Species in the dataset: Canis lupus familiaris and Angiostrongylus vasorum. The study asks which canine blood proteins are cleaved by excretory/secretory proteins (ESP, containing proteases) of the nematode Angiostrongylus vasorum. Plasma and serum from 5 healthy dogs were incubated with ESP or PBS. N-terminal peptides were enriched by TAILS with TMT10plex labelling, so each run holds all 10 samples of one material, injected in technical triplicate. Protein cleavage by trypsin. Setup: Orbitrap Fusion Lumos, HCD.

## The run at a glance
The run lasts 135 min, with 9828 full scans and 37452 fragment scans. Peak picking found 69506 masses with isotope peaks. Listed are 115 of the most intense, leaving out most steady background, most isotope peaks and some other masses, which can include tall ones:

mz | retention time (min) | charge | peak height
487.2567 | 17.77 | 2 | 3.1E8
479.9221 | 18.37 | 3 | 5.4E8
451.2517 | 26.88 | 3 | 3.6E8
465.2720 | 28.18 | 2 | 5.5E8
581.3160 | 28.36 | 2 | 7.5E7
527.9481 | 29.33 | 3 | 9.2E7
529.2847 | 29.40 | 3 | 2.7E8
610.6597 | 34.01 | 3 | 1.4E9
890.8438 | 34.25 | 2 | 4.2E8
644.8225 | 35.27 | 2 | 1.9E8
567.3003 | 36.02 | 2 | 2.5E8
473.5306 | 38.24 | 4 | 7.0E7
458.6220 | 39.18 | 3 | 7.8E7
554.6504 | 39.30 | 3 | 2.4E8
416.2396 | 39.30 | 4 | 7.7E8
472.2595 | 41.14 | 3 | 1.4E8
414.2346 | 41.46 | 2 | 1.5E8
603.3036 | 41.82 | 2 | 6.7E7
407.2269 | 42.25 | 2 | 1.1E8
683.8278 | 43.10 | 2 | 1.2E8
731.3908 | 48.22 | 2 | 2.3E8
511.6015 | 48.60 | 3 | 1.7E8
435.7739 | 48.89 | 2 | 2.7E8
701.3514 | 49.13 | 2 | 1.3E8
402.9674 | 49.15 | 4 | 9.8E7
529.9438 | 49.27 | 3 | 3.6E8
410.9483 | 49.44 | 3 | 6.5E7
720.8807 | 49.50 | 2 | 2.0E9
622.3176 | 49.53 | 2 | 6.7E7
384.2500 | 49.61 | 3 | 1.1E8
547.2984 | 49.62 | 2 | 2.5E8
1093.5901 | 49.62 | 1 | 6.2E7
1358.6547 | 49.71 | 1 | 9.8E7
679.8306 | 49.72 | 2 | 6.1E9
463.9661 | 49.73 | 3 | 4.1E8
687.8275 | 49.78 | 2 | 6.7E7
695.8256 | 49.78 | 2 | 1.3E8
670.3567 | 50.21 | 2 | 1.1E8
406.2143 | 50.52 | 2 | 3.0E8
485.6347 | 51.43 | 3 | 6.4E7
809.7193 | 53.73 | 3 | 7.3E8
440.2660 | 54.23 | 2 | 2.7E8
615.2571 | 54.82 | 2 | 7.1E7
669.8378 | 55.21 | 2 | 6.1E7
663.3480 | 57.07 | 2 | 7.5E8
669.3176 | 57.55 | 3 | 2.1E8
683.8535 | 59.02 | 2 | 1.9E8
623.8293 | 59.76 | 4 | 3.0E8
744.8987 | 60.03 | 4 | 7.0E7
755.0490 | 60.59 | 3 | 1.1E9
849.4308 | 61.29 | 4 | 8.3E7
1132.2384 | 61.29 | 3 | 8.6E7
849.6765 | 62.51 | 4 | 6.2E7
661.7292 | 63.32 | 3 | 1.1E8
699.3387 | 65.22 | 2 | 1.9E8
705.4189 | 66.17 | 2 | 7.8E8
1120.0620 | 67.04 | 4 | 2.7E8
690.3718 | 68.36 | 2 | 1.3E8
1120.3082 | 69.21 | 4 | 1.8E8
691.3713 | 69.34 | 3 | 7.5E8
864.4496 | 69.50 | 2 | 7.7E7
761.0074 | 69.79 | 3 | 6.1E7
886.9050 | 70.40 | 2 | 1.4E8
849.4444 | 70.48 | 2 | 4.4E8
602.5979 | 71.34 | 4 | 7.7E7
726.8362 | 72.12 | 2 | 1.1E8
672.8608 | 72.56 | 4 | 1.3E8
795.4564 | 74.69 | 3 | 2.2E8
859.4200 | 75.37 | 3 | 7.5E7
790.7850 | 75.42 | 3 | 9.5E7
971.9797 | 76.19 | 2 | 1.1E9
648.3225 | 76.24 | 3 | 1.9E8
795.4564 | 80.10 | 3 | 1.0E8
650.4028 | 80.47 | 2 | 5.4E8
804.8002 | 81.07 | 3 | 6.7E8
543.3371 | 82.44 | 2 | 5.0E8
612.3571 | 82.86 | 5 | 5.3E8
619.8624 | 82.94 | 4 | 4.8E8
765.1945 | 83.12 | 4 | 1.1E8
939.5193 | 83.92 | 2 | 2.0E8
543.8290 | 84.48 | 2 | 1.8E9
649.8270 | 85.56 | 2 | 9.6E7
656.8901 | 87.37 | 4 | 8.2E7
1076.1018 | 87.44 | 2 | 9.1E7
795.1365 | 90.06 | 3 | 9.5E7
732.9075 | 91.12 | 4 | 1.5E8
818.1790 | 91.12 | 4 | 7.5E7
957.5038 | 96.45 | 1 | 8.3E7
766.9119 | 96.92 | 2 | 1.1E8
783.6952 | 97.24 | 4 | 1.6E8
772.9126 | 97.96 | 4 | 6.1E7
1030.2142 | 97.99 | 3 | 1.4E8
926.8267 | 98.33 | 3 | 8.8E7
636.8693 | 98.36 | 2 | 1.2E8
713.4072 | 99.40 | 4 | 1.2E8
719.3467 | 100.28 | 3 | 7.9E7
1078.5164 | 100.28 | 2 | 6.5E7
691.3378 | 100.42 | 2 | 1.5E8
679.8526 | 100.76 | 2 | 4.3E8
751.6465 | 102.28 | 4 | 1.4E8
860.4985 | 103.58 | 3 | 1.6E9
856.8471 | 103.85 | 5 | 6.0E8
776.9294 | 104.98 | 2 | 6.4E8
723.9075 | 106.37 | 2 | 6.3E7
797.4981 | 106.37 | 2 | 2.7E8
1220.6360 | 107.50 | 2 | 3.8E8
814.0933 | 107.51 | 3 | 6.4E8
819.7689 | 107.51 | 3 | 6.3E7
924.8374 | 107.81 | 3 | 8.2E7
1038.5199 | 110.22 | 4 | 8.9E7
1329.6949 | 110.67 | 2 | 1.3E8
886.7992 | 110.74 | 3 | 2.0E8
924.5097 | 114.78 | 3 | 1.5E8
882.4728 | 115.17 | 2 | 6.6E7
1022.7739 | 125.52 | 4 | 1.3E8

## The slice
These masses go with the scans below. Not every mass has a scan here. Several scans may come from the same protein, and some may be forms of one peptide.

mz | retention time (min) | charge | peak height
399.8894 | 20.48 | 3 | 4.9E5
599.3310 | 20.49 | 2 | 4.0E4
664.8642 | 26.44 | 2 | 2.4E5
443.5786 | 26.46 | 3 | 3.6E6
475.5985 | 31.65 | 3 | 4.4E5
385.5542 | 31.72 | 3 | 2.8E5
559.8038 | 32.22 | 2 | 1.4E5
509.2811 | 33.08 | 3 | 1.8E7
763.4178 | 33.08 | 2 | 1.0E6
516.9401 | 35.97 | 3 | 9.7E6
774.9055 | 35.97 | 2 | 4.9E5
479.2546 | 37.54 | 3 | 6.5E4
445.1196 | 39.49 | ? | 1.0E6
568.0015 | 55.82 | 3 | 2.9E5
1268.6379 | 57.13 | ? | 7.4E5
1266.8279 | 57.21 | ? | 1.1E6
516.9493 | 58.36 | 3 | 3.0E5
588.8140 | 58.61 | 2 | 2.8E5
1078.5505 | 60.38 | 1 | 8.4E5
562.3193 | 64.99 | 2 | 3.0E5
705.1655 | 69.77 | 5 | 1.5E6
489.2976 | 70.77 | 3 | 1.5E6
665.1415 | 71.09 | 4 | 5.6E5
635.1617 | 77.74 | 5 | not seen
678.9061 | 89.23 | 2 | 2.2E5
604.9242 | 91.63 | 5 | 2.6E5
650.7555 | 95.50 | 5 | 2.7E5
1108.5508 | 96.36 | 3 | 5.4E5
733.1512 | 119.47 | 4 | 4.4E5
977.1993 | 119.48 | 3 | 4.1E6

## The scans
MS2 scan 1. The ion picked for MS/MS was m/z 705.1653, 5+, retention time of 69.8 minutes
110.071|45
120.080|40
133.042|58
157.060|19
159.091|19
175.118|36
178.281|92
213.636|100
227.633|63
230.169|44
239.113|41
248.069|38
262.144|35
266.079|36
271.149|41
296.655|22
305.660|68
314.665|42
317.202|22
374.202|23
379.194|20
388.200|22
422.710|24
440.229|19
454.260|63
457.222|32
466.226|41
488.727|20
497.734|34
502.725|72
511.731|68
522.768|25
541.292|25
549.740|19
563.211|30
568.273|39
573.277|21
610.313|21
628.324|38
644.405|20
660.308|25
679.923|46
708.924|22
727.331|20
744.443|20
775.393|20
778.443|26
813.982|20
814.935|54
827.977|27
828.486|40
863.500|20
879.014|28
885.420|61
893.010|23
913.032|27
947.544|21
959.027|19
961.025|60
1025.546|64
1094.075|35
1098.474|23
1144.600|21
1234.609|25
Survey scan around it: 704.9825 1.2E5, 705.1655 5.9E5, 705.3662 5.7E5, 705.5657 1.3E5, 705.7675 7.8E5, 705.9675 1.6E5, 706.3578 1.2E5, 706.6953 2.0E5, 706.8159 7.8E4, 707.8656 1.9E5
Fragment annotation: 266.079 = y2 +C(+57.02)S; 563.211 = y5 +PAE; 961.025 = y14(2+); 1025.546 = y15(2+) +E; 1094.075 = y16(2+) +H; 1144.600 = y17(2+) +T; 317.202 = b1 +(+229.16)-S; 454.260 = b2 +H; 227.633 = b2(2+); 541.292 = b3 +S; 271.149 = b3(2+); 628.324 = b4 +S; 314.665 = b4(2+); 775.393 = b5 +F; 388.200 = b5(2+); 511.731 = b7(2+) +SC(+57.02); 568.273 = b8(2+) +L; 1234.609 = b9 +V; 248.069 = y2-H2O; 262.144 = b3-H2O(2+); 610.313 = b4-H2O; 305.660 = b4-H2O(2+); 379.194 = b5-H2O(2+); 422.710 = b6-H2O(2+); 502.725 = b7-H2O(2+); 239.113 = int. TH; 110.071 = imm H; 120.080 = imm F; 133.042 = imm C(cam); 230.169 = whole tag
Peptide: (+229.16)-SHSSFSC(+57.02)LVTHEGSTVEK(+229.16)K(+229.16)VAPAEC(+57.02)S [99%]

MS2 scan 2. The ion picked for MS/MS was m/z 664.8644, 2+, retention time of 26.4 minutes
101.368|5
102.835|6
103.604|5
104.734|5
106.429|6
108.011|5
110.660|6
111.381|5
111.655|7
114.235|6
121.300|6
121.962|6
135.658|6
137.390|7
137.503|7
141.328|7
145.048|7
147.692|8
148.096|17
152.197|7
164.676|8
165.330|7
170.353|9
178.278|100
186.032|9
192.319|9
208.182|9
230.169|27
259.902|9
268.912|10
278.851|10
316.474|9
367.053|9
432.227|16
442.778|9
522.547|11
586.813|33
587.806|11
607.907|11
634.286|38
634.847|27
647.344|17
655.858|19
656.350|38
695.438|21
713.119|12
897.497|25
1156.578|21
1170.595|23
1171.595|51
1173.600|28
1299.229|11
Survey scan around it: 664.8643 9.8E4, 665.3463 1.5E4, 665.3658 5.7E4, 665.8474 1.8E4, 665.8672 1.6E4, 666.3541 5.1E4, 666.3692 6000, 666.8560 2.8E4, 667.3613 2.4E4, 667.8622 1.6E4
Fragment annotation: none
Peptide: none found

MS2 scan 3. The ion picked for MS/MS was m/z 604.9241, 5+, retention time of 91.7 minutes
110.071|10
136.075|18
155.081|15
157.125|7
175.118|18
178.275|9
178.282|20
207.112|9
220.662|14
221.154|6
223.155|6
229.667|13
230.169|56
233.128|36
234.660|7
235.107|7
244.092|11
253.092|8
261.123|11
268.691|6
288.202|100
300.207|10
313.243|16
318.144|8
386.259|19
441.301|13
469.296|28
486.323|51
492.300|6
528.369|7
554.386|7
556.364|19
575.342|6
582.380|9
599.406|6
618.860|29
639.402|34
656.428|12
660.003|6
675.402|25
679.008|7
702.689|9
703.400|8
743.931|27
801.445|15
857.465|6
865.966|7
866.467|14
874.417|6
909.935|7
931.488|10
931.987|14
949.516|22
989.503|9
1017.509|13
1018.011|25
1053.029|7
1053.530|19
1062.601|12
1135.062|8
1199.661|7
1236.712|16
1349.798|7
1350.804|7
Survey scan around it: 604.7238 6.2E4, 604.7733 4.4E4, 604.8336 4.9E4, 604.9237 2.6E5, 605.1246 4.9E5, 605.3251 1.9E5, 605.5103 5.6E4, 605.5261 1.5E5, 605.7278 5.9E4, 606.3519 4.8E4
Fragment annotation: 175.118 = y1 +R; 288.202 = y2 +L; 575.342 = y7(2+); 1236.712 = y8 +S; 618.860 = y8(2+); 1349.798 = y9 +L; 675.402 = y9(2+); 743.931 = y10(2+) +H; 801.445 = y11(2+) +D; 865.966 = y12(2+) +E; 931.488 = y13(2+) +M; 1017.509 = y15(2+) +GD; 1053.029 = y16(2+) +A; 486.323 = b2 +QK(+229.16); 599.406 = b3 +L; 300.207 = b3(2+); 656.428 = b4 +G; 469.296 = b2-NH3; 234.660 = b2-H2O(2+); 582.380 = b3-NH3; 639.402 = b4-NH3; 155.081 = int. GP; 207.112 = int. YA-CO; 233.128 = int. PY-CO; 235.107 = int. YA; 244.092 = int. AGD; 253.092 = int. DH; 261.123 = int. PY; 318.144 = int. GPY; 528.369 = int. K(+229.16)LG; 110.071 = imm H; 136.075 = imm Y; 230.169 = whole tag; 931.987 = y13(2+) isotope; 1018.011 = y15(2+) isotope; 1350.804 = y9 isotope
Peptide: QK(+229.16)LGPYAGDMEDHLSFLEK(+229.16)DLR [99%]

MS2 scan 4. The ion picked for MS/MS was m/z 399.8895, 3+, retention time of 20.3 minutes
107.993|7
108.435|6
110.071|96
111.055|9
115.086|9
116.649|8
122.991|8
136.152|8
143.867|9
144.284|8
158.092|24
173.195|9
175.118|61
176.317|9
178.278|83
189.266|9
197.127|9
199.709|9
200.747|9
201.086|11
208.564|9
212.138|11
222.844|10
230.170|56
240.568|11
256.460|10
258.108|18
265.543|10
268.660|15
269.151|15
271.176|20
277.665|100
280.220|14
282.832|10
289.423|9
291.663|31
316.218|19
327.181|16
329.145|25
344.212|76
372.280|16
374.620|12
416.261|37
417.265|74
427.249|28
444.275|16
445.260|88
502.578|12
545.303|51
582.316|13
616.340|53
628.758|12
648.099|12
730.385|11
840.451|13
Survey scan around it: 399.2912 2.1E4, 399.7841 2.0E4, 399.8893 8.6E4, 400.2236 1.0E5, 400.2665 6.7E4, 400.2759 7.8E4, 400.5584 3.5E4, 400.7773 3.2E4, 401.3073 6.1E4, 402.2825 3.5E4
Fragment annotation: 175.118 = y1 +R; 416.261 = y3 +QL; 545.303 = y4 +E; 616.340 = y5 +A; 344.212 = b1 +(+229.16)-N; 445.260 = b2 +T; 582.316 = b3 +H; 291.663 = b3(2+); 327.181 = b4(2+) +A; 158.092 = y1-NH3; 271.176 = y2-NH3; 427.249 = b2-H2O; 316.218 = a1; 417.265 = a2; 201.086 = int. AE; 258.108 = int. EQ; 329.145 = int. AEQ; 110.071 = imm H; 230.170 = whole tag
Peptide: (+229.16)-NTHAEQLR [99%]

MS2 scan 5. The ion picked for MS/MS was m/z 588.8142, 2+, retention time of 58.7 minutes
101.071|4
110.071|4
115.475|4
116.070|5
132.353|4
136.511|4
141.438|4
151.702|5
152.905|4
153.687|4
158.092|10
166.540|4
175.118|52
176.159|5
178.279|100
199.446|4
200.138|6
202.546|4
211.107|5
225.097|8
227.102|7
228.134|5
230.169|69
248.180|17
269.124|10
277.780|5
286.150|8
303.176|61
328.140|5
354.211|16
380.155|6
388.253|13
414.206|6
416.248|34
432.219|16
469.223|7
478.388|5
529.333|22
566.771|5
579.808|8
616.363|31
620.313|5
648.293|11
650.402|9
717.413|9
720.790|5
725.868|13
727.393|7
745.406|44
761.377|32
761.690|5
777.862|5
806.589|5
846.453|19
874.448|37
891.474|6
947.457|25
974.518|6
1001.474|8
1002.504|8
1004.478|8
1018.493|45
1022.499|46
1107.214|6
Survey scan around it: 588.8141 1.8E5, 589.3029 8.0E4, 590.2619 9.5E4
Fragment annotation: 175.118 = y1 +R; 303.176 = y2 +Q; 432.219 = y3 +E; 648.293 = y5 +SE; 761.377 = y6 +L; 416.248 = b1 +(+229.16)-W; 529.333 = b2 +L; 616.363 = b3 +S; 745.406 = b4 +E; 874.448 = b5 +E; 1002.504 = b6 +Q; 158.092 = y1-NH3; 286.150 = y2-NH3; 414.206 = y3-H2O; 727.393 = b4-H2O; 388.253 = a1; 717.413 = a4; 846.453 = a5; 974.518 = a6; 579.808 = p-H2O(2+); 101.071 = imm Q; 230.169 = whole tag
Peptide: (+229.16)-WLSEEQR [80%]; or none of these [20%]

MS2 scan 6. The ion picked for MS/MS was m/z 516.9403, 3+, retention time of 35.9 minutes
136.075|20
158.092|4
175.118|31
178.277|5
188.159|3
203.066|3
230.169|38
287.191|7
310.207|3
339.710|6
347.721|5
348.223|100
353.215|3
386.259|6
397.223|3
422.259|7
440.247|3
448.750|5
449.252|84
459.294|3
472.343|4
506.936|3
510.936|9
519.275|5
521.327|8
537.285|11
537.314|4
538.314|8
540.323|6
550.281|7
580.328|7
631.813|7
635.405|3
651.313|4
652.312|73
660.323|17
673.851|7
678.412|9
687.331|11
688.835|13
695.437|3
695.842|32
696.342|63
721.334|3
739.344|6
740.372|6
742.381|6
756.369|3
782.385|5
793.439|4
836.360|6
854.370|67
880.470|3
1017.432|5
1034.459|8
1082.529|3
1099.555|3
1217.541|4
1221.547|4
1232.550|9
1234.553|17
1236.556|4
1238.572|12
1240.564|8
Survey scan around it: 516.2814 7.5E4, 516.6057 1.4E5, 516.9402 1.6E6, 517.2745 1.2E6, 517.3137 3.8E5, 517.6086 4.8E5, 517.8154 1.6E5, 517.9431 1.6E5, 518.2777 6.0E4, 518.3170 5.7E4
Fragment annotation: 175.118 = y1 +R; 695.437 = y3 +YK(+229.16); 348.223 = y3(2+); 449.252 = y5(2+) +SD; 1099.555 = y7 +SD; 550.281 = y7(2+); 631.813 = y8(2+) +Y; 287.191 = b1 +(+229.16)-G; 537.285 = b3 +YS; 652.312 = b4 +D; 739.344 = b5 +S; 854.370 = b6 +D; 1017.432 = b7 +Y; 158.092 = y1-NH3; 678.412 = y3-NH3; 339.710 = y3-NH3(2+); 793.439 = y4-NH3; 397.223 = y4-NH3(2+); 880.470 = y5-NH3; 440.247 = y5-H2O(2+); 1082.529 = y7-NH3; 519.275 = b3-H2O; 721.334 = b5-H2O; 836.360 = b6-H2O; 422.259 = a2; 510.936 = p-H2O(3+); 203.066 = int. SD; 521.327 = int. YK(+229.16); 136.075 = imm Y; 230.169 = whole tag
Peptide: (+229.16)-GYSDSDYK(+229.16)R [99%]

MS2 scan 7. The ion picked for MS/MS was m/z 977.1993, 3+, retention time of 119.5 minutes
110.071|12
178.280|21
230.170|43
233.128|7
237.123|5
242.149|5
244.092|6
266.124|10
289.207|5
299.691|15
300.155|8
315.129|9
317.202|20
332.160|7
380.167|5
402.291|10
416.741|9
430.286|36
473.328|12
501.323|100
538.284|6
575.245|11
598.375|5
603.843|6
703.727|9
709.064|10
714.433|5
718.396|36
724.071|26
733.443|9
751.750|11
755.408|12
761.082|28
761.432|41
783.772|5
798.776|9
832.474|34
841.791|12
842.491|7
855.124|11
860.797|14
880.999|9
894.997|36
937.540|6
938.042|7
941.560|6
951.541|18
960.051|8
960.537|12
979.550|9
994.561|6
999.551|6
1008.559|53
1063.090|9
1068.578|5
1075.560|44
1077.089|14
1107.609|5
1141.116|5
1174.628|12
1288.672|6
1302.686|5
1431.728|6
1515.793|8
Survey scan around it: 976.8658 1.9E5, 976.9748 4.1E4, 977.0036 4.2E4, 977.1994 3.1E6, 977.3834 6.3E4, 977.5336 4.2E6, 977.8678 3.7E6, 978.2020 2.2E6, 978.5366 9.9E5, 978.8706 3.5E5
Fragment annotation: 237.123 = y2 +AF; 317.202 = b1 +(+229.16)-S; 430.286 = b2 +L; 501.323 = b3 +A; 598.375 = b4 +P; 761.432 = b5 +Y; 832.474 = b6 +A; 960.537 = b7 +Q; 1075.560 = b8 +D; 1174.628 = b9 +V; 1302.686 = b10 +Q; 1431.728 = b11 +E; 894.997 = b12(2+) +K(+229.16); 951.541 = b13(2+) +L; 1008.559 = b14(2+) +N; 1077.089 = b15(2+) +H; 1141.116 = b16(2+) +Q; 999.551 = b14-H2O(2+); 1068.578 = b15-NH3(2+); 289.207 = a1; 402.291 = a2; 473.328 = a3; 733.443 = a5; 242.149 = int. QL; 244.092 = int. QD; 266.124 = int. HQ; 300.155 = int. LEG; 315.129 = int. AQD; 332.160 = int. APY; 380.167 = int. NHQ; 575.245 = int. PYAQD; 714.433 = int. VQEK(+229.16); 110.071 = imm H; 230.170 = whole tag
Peptide: (+229.16)-SLAPYAQDVQEK(+229.16)LNHQLEGLAF [99%]

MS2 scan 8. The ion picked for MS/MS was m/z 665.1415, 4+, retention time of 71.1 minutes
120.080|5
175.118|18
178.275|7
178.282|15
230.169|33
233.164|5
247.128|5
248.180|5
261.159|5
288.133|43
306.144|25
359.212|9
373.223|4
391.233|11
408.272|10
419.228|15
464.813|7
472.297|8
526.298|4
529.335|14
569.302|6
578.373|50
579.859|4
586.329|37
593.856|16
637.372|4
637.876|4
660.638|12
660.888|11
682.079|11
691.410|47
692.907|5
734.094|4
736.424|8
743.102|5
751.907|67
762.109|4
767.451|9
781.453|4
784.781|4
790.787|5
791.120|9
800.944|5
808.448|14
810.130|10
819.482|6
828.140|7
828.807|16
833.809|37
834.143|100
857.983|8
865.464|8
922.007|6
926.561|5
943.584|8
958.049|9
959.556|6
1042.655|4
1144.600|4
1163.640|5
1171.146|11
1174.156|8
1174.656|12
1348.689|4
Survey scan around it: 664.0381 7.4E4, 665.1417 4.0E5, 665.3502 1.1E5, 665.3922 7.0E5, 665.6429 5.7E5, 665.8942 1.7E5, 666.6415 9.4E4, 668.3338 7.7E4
Fragment annotation: 175.118 = y1 +R; 586.329 = y6; 943.584 = y7 +K(+229.16); 472.297 = y7(2+); 1042.655 = y8 +V; 578.373 = y9(2+) +L; 692.907 = y12(2+) +GGD; 736.424 = y13(2+) +S; 800.944 = y14(2+) +E; 865.464 = y15(2+) +E; 922.007 = y16(2+) +L; 734.094 = y17(3+) +K(+229.16); 359.212 = b1 +(+229.16)-E; 408.272 = b3(2+) +VK(+229.16); 464.813 = b4(2+) +L; 529.335 = b5(2+) +E; 593.856 = b6(2+) +E; 637.372 = b7(2+) +S; 751.907 = b10(2+) +GGD; 808.448 = b11(2+) +L; 857.983 = b12(2+) +V; 691.410 = b13(3+) +K(+229.16); 790.787 = b17(3+); 569.302 = y6-NH3; 926.561 = y7-NH3; 660.638 = p-H2O(4+); 660.888 = p-NH3(4+); 230.169 = whole tag; 637.876 = b7(2+) isotope; 791.120 = b17(3+) isotope
Peptide: (+229.16)-EVK(+229.16)LEESGGDLVK(+229.16)PGGSLR [75%]; or none of these [25%]

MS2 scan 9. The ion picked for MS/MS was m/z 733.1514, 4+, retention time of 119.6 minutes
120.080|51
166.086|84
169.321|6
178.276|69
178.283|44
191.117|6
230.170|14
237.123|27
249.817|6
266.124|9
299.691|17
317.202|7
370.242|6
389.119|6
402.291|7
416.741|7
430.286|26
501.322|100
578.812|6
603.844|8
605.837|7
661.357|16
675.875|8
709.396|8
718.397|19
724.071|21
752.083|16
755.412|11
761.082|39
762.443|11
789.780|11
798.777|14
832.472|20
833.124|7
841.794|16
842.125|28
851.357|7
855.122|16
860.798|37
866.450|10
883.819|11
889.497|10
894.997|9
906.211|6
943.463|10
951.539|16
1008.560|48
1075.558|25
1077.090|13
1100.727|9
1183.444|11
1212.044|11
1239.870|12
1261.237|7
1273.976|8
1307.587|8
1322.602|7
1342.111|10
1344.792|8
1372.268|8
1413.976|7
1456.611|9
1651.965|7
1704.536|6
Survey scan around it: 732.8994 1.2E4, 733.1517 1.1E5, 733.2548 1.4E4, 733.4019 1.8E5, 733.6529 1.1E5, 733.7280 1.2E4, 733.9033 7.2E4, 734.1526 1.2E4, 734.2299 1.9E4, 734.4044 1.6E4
Same neutral mass as scan 7, in a different charge state and at about the same time. Shared peaks include that scan's b3, b6, b8, b12(2+), b13(2+), b14(2+), b15(2+) and y2.
Fragment annotation: 166.086 = y1 +F; 237.123 = y2 +A; 317.202 = b1 +(+229.16)-S; 430.286 = b2 +L; 501.322 = b3 +A; 832.472 = b6 +PYA; 1075.558 = b8 +QD; 894.997 = b12(2+); 951.539 = b13(2+) +L; 1008.560 = b14(2+) +N; 1077.090 = b15(2+) +H; 718.397 = b15(3+); 761.082 = b16(3+) +Q; 798.777 = b17(3+) +L; 841.794 = b18(3+) +E; 860.798 = b19(3+) +G; 402.291 = a2; 266.124 = int. HQ; 120.080 = imm F; 230.170 = whole tag; 842.125 = b18(3+) isotope
Peptide: (+229.16)-SLAPYAQDVQEK(+229.16)LNHQLEGLAF [99%]

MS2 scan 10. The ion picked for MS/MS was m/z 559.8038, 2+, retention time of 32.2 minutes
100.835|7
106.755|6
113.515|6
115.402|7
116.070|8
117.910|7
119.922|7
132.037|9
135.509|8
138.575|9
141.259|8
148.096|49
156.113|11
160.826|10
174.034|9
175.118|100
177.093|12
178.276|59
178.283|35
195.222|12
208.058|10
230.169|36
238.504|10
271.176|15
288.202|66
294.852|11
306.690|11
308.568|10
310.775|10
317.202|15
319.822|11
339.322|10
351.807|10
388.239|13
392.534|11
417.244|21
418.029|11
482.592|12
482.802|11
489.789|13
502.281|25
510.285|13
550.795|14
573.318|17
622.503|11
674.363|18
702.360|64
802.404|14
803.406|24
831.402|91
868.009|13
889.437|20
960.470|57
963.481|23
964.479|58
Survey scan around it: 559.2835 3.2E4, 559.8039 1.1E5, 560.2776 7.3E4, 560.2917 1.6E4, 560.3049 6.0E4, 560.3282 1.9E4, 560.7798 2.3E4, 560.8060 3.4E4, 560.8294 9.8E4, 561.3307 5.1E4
Fragment annotation: 175.118 = y1 +R; 288.202 = y2 +L; 417.244 = y3 +E; 802.404 = y7; 317.202 = b1 +(+229.16)-S; 388.239 = b2 +A; 502.281 = b3 +N; 573.318 = b4 +A; 702.360 = b5 +E; 831.402 = b6 +E; 271.176 = y2-NH3; 674.363 = a5; 803.406 = a6; 550.795 = p-H2O(2+); 230.169 = whole tag
Peptide: (+229.16)-SANAEELR [99%]

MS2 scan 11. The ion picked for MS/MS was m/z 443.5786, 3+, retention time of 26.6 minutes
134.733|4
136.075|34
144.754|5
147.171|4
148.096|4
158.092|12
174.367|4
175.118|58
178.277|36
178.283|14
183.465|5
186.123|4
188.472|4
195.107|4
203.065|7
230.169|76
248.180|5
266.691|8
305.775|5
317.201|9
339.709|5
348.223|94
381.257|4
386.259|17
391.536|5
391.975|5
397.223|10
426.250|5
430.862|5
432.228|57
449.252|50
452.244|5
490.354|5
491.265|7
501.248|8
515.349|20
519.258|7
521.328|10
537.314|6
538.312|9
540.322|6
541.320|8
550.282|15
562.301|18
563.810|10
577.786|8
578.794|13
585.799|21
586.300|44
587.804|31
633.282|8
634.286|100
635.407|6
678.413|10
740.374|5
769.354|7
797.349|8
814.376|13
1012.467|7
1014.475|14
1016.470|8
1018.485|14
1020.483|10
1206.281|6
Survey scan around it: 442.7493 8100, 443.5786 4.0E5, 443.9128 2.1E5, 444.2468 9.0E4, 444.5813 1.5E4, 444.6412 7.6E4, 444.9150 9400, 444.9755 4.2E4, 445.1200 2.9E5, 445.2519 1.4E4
Against scan 6, this peptide measures about 220.09 Da lighter. Shared peaks include scan 6's y1, y3(2+) and y5(2+). Shifted by that mass: that scan's b3 to 317.201 (b1 here), b4 to 432.228 (b2 here), b5 to 519.258 (b3 here), b6 to 634.286 (b4 here), b7 to 797.349 (b5 here).
Fragment annotation: 175.118 = y1 +R; 266.691 = y2(2+) +K(+229.16); 348.223 = y3(2+) +Y; 449.252 = y5(2+) +SD; 317.201 = b1 +(+229.16)-S; 432.228 = b2 +D; 519.258 = b3 +S; 634.286 = b4 +D; 797.349 = b5 +Y; 158.092 = y1-NH3; 515.349 = y2-NH3; 678.413 = y3-NH3; 339.709 = y3-NH3(2+); 397.223 = y4-NH3(2+); 501.248 = b3-H2O; 491.265 = a3; 769.354 = a5; 203.065 = int. DS; 521.328 = int. YK(+229.16); 136.075 = imm Y; 230.169 = whole tag
Peptide: (+229.16)-SDSDYK(+229.16)R [99%]

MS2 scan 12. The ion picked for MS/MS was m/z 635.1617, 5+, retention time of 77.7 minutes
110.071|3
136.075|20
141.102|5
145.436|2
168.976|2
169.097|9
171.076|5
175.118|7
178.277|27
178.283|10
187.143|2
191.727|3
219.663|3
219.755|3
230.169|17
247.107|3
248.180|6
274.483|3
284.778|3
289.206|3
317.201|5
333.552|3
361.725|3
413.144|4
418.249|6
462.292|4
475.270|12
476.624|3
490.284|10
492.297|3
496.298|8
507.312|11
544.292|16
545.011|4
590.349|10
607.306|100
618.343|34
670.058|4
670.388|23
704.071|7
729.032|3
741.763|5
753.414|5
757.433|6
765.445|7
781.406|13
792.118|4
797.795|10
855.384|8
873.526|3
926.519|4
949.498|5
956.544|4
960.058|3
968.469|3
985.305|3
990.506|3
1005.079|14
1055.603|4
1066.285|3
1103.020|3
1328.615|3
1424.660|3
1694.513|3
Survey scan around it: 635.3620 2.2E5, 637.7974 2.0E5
Fragment annotation: 175.118 = y1 +R; 496.298 = y4 +IAH; 956.544 = y12(2+); 1005.079 = y13(2+) +P; 670.388 = y13(3+); 1055.603 = y14(2+) +T; 704.071 = y14(3+); 741.763 = y15(3+) +L; 765.445 = y16(3+) +A; 797.795 = y17(3+) +P; 490.284 = b2 +(+229.16)-PY; 618.343 = b3 +Q; 781.406 = b4 +Y; 949.498 = b6 +PA; 462.292 = a2; 590.349 = a3; 753.414 = a4; 110.071 = imm H; 136.075 = imm Y; 230.169 = whole tag
Peptide: (+229.16)-PYQYPALTPEQK(+229.16)K(+229.16)ELSDIAHR [98%]

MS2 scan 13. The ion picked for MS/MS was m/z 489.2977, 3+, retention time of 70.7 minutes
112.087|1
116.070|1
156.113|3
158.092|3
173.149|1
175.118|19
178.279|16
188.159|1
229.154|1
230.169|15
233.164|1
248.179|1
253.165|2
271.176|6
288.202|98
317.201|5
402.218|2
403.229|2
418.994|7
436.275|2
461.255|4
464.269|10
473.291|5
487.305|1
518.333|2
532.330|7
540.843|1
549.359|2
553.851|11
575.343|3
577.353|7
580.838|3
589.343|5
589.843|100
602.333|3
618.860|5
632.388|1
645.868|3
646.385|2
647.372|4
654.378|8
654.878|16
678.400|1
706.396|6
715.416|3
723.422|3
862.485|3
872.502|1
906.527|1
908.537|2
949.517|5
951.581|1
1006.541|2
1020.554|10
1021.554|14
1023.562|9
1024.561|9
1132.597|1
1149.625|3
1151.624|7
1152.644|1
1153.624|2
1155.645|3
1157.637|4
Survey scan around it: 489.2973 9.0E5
Relative to scan 3, the neutral mass is about 1554.71 Da lighter. Recurring here: scan 3's y1, y2 and y7(2+).
Fragment annotation: 175.118 = y1 +R; 288.202 = y2 +L; 403.229 = y3 +D; 575.343 = y7(2+); 317.201 = b1 +(+229.16)-S; 464.269 = b2 +F; 577.353 = b3 +L; 706.396 = b4 +E; 532.330 = b5(2+) +K(+229.16); 589.843 = b6(2+) +D; 646.385 = b7(2+) +L; 158.092 = y1-NH3; 271.176 = y2-NH3; 872.502 = y5-NH3; 580.838 = b6-H2O(2+); 436.275 = a2; 549.359 = a3; 678.400 = a4; 473.291 = int. K(+229.16)D; 487.305 = int. EK(+229.16); 602.333 = int. EK(+229.16)D; 715.416 = int. LEK(+229.16)D; 112.087 = imm R-NH3; 230.169 = whole tag
Peptide: (+229.16)-SFLEK(+229.16)DLR [99%]

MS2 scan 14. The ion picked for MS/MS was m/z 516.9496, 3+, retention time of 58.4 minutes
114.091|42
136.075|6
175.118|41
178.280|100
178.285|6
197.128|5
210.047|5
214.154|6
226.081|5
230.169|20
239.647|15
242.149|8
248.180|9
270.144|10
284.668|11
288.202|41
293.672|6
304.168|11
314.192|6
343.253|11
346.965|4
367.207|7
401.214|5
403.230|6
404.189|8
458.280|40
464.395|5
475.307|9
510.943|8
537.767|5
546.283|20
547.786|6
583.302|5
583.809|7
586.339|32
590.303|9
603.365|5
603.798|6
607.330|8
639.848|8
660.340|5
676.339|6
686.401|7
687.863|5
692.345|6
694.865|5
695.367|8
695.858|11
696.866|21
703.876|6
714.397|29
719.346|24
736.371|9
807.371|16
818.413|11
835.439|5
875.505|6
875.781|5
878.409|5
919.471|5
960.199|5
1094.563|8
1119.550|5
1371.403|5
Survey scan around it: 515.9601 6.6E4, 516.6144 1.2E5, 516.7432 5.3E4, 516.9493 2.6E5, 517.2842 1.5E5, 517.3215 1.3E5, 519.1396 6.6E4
Fragment annotation: 175.118 = y1 +R; 239.647 = y3(2+) +FR; 607.330 = y4 +E; 304.168 = y4(2+); 736.371 = y5 +E; 835.439 = y6 +V; 546.283 = y8(2+) +QQ; 603.798 = y9(2+) +D; 343.253 = b1 +(+229.16)-L; 458.280 = b2 +D; 586.339 = b3 +Q; 714.397 = b4 +Q; 687.863 = b9(2+); 314.192 = y2-NH3; 590.303 = y4-NH3; 719.346 = y5-NH3; 818.413 = y6-NH3; 537.767 = y8-NH3(2+); 686.401 = a4; 510.943 = p-H2O(3+); 230.169 = whole tag
Peptide: (+229.16)-LDQQVEEFRR [99%]

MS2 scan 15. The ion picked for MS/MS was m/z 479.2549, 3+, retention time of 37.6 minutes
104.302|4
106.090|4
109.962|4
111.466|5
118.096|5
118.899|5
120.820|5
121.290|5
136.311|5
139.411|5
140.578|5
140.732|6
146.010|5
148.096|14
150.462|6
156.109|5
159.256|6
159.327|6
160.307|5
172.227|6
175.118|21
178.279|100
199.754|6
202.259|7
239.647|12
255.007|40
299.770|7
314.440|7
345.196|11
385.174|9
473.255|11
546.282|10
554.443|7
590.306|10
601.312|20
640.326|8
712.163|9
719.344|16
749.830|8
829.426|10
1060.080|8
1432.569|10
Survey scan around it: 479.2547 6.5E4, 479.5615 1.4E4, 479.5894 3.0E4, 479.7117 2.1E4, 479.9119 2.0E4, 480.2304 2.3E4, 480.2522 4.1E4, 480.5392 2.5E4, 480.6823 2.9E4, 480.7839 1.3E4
Against scan 14, this peptide measures about 113.08 Da lighter. Shared peaks include scan 14's y1, y3(2+) and y8(2+). Shifted by that mass: that scan's b2 to 345.196 (b1 here), b3 to 473.255 (b2 here), b4 to 601.312 (b3 here).
Fragment annotation: 175.118 = y1 +R; 239.647 = y3(2+) +FR; 546.282 = y8(2+); 345.196 = b1 +(+229.16)-D; 473.255 = b2 +Q; 601.312 = b3 +Q; 829.426 = b5 +VE; 590.306 = y4-NH3; 719.344 = y5-NH3
Peptide: (+229.16)-DQQVEEFRR [99%]

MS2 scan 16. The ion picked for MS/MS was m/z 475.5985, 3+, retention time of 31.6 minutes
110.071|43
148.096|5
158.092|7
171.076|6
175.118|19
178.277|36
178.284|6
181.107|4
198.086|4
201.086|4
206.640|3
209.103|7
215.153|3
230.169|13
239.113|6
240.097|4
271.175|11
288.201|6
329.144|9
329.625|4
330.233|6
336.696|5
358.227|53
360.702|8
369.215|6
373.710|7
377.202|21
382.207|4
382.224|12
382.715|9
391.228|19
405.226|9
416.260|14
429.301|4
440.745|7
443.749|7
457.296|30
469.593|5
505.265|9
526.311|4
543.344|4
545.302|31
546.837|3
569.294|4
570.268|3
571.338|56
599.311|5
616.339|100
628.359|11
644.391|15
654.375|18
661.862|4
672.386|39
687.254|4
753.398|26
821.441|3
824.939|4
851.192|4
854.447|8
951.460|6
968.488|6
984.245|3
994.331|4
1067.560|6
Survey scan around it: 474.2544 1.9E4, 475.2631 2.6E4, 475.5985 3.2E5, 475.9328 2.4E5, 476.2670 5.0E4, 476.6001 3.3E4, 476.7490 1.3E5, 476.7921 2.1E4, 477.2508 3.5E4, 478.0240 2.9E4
Against scan 4, the neutral mass is about 227.13 Da heavier. The peaks in common include scan 4's y1, y3, y4 and y5. Shifted by that mass, divided by the ion's charge: scan 4's b1 to 571.338 (b3 here), b2 to 672.386 (b4 here), b3(2+) to 405.226 (b5(2+) here), b4(2+) to 440.745 (b6(2+) here).
Fragment annotation: 175.118 = y1 +R; 288.201 = y2 +L; 416.260 = y3 +Q; 545.302 = y4 +E; 616.339 = y5 +A; 753.398 = y6 +H; 377.202 = y6(2+); 854.447 = y7 +T; 968.488 = y8 +N; 1067.560 = y9 +V; 358.227 = b1 +(+229.16)-Q; 457.296 = b2 +V; 571.338 = b3 +N; 672.386 = b4 +T; 405.226 = b5(2+) +H; 440.745 = b6(2+) +A; 505.265 = b7(2+) +E; 569.294 = b8(2+) +Q; 158.092 = y1-NH3; 271.175 = y2-NH3; 599.311 = y5-NH3; 951.460 = y8-NH3; 654.375 = b4-H2O; 330.233 = a1; 429.301 = a2; 543.344 = a3; 644.391 = a4; 469.593 = p-H2O(3+); 181.107 = int. HA-CO; 201.086 = int. AE; 209.103 = int. HA; 239.113 = int. TH; 329.144 = int. AEQ; 110.071 = imm H; 230.169 = whole tag
Peptide: (+229.16)-QVNTHAEQLR [99%]

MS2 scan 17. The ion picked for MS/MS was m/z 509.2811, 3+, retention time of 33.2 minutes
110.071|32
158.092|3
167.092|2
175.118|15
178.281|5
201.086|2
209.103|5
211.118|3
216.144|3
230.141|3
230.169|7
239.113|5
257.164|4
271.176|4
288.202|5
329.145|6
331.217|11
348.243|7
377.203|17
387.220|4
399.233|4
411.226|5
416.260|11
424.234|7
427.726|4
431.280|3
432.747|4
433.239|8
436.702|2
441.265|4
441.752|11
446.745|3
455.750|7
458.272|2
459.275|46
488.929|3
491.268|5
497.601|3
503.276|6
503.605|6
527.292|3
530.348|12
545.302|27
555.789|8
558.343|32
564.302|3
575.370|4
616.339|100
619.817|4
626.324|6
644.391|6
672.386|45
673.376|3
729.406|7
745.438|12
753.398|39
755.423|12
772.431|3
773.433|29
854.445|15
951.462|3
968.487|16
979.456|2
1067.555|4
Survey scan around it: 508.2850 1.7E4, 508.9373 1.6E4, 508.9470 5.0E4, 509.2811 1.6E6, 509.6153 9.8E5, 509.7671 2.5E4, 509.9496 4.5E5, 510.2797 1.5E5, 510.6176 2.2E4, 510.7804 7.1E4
Compared with scan 16, this peptide measures about 101.05 Da heavier. Shared peaks include scan 16's y3, y4, y5, y6, y6(2+), y7, y8 and y9. Moved by the same mass, divided by the ion's charge: that scan's b1 to 459.275 (b2 here), b2 to 558.343 (b3 here), b3 to 672.386 (b4 here), b4 to 773.433 (b5 here), b5(2+) to 455.750 (b6(2+) here).
Fragment annotation: 175.118 = y1 +R; 288.202 = y2 +L; 416.260 = y3 +Q; 545.302 = y4 +E; 616.339 = y5 +A; 753.398 = y6 +H; 377.203 = y6(2+); 854.445 = y7 +T; 427.726 = y7(2+); 968.487 = y8 +N; 1067.555 = y9 +V; 331.217 = b1 +(+229.16)-T; 459.275 = b2 +Q; 558.343 = b3 +V; 672.386 = b4 +N; 773.433 = b5 +T; 455.750 = b6(2+) +H; 491.268 = b7(2+) +A; 555.789 = b8(2+) +E; 619.817 = b9(2+) +Q; 158.092 = y1-NH3; 271.176 = y2-NH3; 399.233 = y3-NH3; 527.292 = y4-H2O; 951.462 = y8-NH3; 441.265 = b2-H2O; 755.423 = b5-H2O; 446.745 = b6-H2O(2+); 431.280 = a2; 530.348 = a3; 644.391 = a4; 745.438 = a5; 503.276 = p-H2O(3+); 503.605 = p-NH3(3+); 201.086 = int. AE; 209.103 = int. HA; 211.118 = int. TH-CO; 239.113 = int. TH; 329.145 = int. AEQ; 110.071 = imm H; 230.169 = whole tag
Peptide: (+229.16)-TQVNTHAEQLR [99%]

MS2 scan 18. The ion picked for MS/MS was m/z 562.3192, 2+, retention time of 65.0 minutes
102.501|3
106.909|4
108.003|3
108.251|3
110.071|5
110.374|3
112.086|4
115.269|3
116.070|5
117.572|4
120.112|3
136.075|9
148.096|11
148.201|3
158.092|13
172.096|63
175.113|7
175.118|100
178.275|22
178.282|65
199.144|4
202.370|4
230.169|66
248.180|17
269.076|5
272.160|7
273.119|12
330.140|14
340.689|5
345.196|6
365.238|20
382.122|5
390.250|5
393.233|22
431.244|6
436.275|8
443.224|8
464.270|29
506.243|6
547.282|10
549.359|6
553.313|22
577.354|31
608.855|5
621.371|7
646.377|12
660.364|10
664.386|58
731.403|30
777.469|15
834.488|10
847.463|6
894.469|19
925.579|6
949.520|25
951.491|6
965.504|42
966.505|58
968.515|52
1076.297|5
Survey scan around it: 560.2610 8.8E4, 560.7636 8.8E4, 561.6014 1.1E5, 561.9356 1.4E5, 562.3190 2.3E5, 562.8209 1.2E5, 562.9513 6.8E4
Fragment annotation: 175.118 = y1 +R; 547.282 = y5; 660.364 = y6 +L; 731.403 = y7 +A; 393.233 = b1 +(+229.16)-Y; 464.270 = b2 +A; 577.354 = b3 +L; 664.386 = b4 +S; 777.469 = b5 +L; 834.488 = b6 +G; 949.520 = b7 +D; 158.092 = y1-NH3; 273.119 = y2-NH3; 330.140 = y3-NH3; 443.224 = y4-NH3; 646.377 = b4-H2O; 365.238 = a1; 436.275 = a2; 549.359 = a3; 553.313 = p-H2O(2+); 272.160 = int. ALS; 112.086 = imm R-NH3; 136.075 = imm Y; 230.169 = whole tag
Peptide: (+229.16)-YALSLGDR [99%]

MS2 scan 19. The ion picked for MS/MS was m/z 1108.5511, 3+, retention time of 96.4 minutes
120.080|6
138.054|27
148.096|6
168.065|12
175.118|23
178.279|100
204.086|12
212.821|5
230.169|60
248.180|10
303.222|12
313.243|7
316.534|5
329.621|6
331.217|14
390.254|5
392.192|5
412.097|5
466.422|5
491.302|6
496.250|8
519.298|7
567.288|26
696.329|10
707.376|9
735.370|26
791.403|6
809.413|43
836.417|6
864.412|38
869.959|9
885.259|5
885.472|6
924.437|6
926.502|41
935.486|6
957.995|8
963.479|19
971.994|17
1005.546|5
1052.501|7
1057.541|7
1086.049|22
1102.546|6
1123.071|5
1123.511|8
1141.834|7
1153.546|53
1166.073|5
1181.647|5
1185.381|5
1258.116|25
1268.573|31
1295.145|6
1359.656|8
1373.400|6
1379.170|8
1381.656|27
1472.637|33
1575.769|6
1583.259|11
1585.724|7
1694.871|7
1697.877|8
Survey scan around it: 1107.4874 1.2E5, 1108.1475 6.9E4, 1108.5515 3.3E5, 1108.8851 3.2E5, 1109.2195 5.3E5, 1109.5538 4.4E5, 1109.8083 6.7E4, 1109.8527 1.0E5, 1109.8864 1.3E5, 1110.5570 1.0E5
Fragment annotation: 175.118 = y1 +R; 496.250 = y4 +SSF; 567.288 = y5 +A; 696.329 = y6 +E; 809.413 = y7 +I; 924.437 = y8 +D; 1052.501 = y9 +Q; 1153.546 = y10 +T; 1268.573 = y11 +D; 1381.656 = y12 +I; 869.959 = y13(2+) +K(+229.16); 926.502 = y14(2+) +L; 1057.541 = y16(2+) +FD; 1295.145 = y20(2+); 1359.656 = y21(2+) +E; 331.217 = b1 +(+229.16)-T; 519.298 = b3 +ST; 735.370 = b5 +SE; 864.412 = b6 +E; 963.479 = b7 +V; 1123.511 = b8 +C(+57.02); 1472.637 = b11 +SFD; 1585.724 = b12 +L; 971.994 = b13(2+) +K(+229.16); 1086.049 = b15(2+) +ID; 1258.116 = b18(2+) +TQD; 1379.170 = b20(2+) +IE; 392.192 = y3-NH3; 791.403 = y7-H2O; 303.222 = a1; 390.254 = a2; 491.302 = a3; 707.376 = a5; 836.417 = a6; 935.486 = a7; 1102.546 = p-H2O(3+); 120.080 = imm F; 230.169 = whole tag
Peptide: (+229.16)-TSTSEEVC(+57.02)SFDLK(+229.16)IDTQDIEASSFR [99%]

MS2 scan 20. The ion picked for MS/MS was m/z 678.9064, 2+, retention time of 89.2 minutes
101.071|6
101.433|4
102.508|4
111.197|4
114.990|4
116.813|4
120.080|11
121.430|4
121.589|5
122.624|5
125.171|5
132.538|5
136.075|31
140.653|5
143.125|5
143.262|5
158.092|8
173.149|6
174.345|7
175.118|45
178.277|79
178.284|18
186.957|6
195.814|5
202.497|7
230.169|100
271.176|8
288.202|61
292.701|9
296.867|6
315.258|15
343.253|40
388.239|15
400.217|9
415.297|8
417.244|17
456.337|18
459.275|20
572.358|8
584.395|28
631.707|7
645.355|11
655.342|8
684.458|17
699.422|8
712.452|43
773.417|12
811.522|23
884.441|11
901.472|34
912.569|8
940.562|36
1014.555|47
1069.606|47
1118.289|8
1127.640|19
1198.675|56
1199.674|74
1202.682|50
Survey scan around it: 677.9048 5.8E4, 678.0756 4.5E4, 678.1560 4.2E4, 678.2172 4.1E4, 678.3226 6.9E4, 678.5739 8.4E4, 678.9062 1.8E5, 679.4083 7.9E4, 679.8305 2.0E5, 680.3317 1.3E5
Fragment annotation: 175.118 = y1 +R; 288.202 = y2 +L; 417.244 = y3 +E; 645.355 = y5 +VE; 773.417 = y6 +Q; 901.472 = y7 +Q; 1014.555 = y8 +L; 343.253 = b1 +(+229.16)-L; 456.337 = b2 +L; 584.395 = b3 +Q; 712.452 = b4 +Q; 811.522 = b5 +V; 940.562 = b6 +E; 1069.606 = b7 +E; 158.092 = y1-NH3; 271.176 = y2-NH3; 400.217 = y3-NH3; 884.441 = y7-NH3; 315.258 = a1; 684.458 = a4; 912.569 = a6; 101.071 = imm Q; 230.169 = whole tag
Peptide: (+229.16)-LLQQVEELR [99%]

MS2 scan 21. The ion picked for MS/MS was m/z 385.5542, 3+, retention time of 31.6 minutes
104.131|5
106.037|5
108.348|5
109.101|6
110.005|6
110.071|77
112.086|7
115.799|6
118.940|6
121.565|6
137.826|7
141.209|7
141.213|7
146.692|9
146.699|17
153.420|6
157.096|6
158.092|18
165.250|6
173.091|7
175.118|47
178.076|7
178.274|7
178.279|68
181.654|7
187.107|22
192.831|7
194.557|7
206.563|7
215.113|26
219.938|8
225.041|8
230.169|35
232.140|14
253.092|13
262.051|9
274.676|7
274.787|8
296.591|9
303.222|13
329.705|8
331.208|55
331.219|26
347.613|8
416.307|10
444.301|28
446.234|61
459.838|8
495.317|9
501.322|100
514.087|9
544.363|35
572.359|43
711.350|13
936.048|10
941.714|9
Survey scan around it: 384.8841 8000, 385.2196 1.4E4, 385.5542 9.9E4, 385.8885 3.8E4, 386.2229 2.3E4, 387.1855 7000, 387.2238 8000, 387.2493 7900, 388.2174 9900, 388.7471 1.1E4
Fragment annotation: 175.118 = y1 +R; 232.140 = y2 +G; 331.208 = y3 +V; 446.234 = y4 +D; 711.350 = y7 +GAH; 331.219 = b1 +(+229.16)-T; 444.301 = b2 +L; 501.322 = b3 +G; 572.359 = b4 +A; 158.092 = y1-NH3; 215.113 = y2-NH3; 303.222 = a1; 416.307 = a2; 544.363 = a4; 157.096 = int. VG; 253.092 = int. HD; 110.071 = imm H; 112.086 = imm R-NH3; 230.169 = whole tag
Peptide: (+229.16)-TLGAHDVGR [99%]

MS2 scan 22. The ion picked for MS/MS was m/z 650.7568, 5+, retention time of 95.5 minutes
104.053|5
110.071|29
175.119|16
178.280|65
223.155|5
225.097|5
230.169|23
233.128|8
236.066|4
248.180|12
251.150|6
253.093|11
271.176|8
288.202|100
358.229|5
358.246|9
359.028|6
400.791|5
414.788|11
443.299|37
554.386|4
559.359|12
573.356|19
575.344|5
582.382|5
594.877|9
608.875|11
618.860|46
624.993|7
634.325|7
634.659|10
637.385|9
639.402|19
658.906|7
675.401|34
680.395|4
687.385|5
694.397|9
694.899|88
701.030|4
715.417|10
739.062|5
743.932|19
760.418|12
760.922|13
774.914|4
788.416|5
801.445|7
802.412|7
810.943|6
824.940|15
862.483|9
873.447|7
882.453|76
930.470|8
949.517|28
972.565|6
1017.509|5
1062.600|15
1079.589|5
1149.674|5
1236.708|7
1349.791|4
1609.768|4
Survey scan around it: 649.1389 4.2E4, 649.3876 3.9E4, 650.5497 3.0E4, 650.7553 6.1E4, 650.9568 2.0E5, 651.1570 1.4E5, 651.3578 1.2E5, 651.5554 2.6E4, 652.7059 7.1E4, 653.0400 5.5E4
Compared with scan 3, this peptide measures about 229.16 Da heavier. Recurring here: that scan's y7(2+), y8, y8(2+), y9, y9(2+), y10(2+), y11(2+) and y15(2+). Shifted by that mass, divided by the ion's charge: scan 3's b3(2+) to 414.788.
Fragment annotation: 175.119 = y1 +R; 288.202 = y2 +L; 1149.674 = y7; 575.344 = y7(2+); 1236.708 = y8 +S; 618.860 = y8(2+); 1349.791 = y9 +L; 675.401 = y9(2+); 743.932 = y10(2+) +H; 801.445 = y11(2+) +D; 1017.509 = y15(2+); 358.229 = b1 +(+229.16)-Q; 358.246 = b2(2+) +K(+229.16); 414.788 = b3(2+) +L; 443.299 = b4(2+) +G; 573.356 = b6(2+) +PY; 608.875 = b7(2+) +A; 637.385 = b8(2+) +G; 694.899 = b9(2+) +D; 760.418 = b10(2+) +M; 824.940 = b11(2+) +E; 882.453 = b12(2+) +D; 634.325 = b13(3+) +H; 701.030 = b15(3+) +LS; 271.176 = y2-NH3; 873.447 = b12-H2O(2+); 223.155 = int. HL-CO; 225.097 = int. DH-CO; 251.150 = int. HL; 253.093 = int. DH; 715.417 = int. LEK(+229.16)D; 104.053 = imm M; 110.071 = imm H; 230.169 = whole tag; 634.659 = b13(3+) isotope; 760.922 = b10(2+) isotope
Peptide: (+229.16)-QK(+229.16)LGPYAGDMEDHLSFLEK(+229.16)DLR [99%]

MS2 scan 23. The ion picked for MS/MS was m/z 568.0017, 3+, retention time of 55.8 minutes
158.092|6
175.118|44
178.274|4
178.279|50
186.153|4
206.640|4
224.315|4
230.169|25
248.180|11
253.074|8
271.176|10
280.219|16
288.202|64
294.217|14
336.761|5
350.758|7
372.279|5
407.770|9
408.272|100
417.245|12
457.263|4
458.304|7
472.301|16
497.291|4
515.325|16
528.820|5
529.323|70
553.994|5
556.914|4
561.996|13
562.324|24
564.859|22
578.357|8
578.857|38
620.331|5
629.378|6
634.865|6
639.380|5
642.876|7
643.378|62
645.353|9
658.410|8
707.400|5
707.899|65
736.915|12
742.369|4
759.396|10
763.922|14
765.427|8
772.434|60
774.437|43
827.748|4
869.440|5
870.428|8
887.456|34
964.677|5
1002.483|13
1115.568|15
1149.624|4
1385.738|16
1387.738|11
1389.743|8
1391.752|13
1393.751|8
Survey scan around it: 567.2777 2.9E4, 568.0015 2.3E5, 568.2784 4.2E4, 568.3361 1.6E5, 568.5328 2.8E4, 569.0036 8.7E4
Fragment annotation: 175.118 = y1 +R; 288.202 = y2 +L; 417.245 = y3 +E; 645.353 = y5 +VE; 759.396 = y6 +N; 887.456 = y7 +Q; 1002.483 = y8 +D; 1115.568 = y9 +I; 294.217 = b1(2+) +(+229.16)-K(+229.16); 350.758 = b2(2+) +I; 408.272 = b3(2+) +D; 472.301 = b4(2+) +Q; 529.323 = b5(2+) +N; 578.857 = b6(2+) +V; 643.378 = b7(2+) +E; 707.899 = b8(2+) +E; 158.092 = y1-NH3; 271.176 = y2-NH3; 742.369 = y6-NH3; 869.440 = y7-H2O; 870.428 = y7-NH3; 634.865 = b7-NH3(2+); 561.996 = p-H2O(3+); 562.324 = p-NH3(3+); 230.169 = whole tag
Peptide: (+229.16)-K(+229.16)IDQNVEELR [99%]

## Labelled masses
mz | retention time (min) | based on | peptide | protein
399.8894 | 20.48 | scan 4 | (+229.16)-NTHAEQLR | APOA4
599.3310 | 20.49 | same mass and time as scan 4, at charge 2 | (+229.16)-NTHAEQLR | APOA4
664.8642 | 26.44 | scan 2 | no label | -
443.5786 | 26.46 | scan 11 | (+229.16)-SDSDYK(+229.16)R | Complement C5 (A0A8I3NVC1)
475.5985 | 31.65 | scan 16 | (+229.16)-QVNTHAEQLR | APOA4
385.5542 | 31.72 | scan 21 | (+229.16)-TLGAHDVGR | Peptidase S1 domain-containing protein (A0A8C0RIH2)
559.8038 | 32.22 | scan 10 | (+229.16)-SANAEELR | APOA4
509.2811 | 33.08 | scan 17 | (+229.16)-TQVNTHAEQLR | APOA4
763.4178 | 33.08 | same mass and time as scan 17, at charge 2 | (+229.16)-TQVNTHAEQLR | APOA4
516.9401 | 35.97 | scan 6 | (+229.16)-GYSDSDYK(+229.16)R | Complement C5 (A0A8I3NVC1)
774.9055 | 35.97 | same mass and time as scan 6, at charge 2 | (+229.16)-GYSDSDYK(+229.16)R | Complement C5 (A0A8I3NVC1)
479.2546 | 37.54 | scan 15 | (+229.16)-DQQVEEFRR | APOA4
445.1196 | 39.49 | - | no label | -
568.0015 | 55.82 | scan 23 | (+229.16)-K(+229.16)IDQNVEELR | APOA4
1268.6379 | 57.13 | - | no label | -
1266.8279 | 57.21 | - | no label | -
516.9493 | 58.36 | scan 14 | (+229.16)-LDQQVEEFRR | APOA4
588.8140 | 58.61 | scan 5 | (+229.16)-WLSEEQR (uncertain) | Complement C5 (A0A8I3NVC1), if the peptide is right
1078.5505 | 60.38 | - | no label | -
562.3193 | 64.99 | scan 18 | (+229.16)-YALSLGDR | Complement C5 (A0A8I3NVC1)
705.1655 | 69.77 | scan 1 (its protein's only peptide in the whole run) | (+229.16)-SHSSFSC(+57.02)LVTHEGSTVEK(+229.16)K(+229.16)VAPAEC(+57.02)S | Ig-like domain-containing protein (A0A8C0P0U2) (rests on one peptide)
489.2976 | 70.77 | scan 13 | (+229.16)-SFLEK(+229.16)DLR | APOA4
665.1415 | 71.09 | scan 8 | (+229.16)-EVK(+229.16)LEESGGDLVK(+229.16)PGGSLR (uncertain) | -
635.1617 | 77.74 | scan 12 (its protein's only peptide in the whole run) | (+229.16)-PYQYPALTPEQK(+229.16)K(+229.16)ELSDIAHR | ALDOA (rests on one peptide)
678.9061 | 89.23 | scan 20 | (+229.16)-LLQQVEELR | APOA4
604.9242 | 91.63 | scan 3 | QK(+229.16)LGPYAGDMEDHLSFLEK(+229.16)DLR | APOA4
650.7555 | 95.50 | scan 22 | (+229.16)-QK(+229.16)LGPYAGDMEDHLSFLEK(+229.16)DLR | APOA4
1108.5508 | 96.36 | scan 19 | (+229.16)-TSTSEEVC(+57.02)SFDLK(+229.16)IDTQDIEASSFR | Complement C5 (A0A8I3NVC1)
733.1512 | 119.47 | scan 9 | (+229.16)-SLAPYAQDVQEK(+229.16)LNHQLEGLAF | APOA4
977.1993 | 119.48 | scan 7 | (+229.16)-SLAPYAQDVQEK(+229.16)LNHQLEGLAF | APOA4

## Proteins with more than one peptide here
- Scans 3, 4, 7, 9, 10, 13, 14, 15, 16, 17, 20, 22 and 23: 11 peptides of Apolipoprotein A-IV (APOA4, E2RE76, Canis lupus). These scans cover residues 138-148, 205-214, 216-237, 251-258, 290-299 and 312-342 of its 378 residues.
- Scans 6, 11, 18 and 19: 4 peptides of Complement C5 (C5, A0A8I3NVC1, Canis lupus). These scans cover residues 1193-1200 and 1368-1401 of its 1680 residues. Scan 5 may belong here too.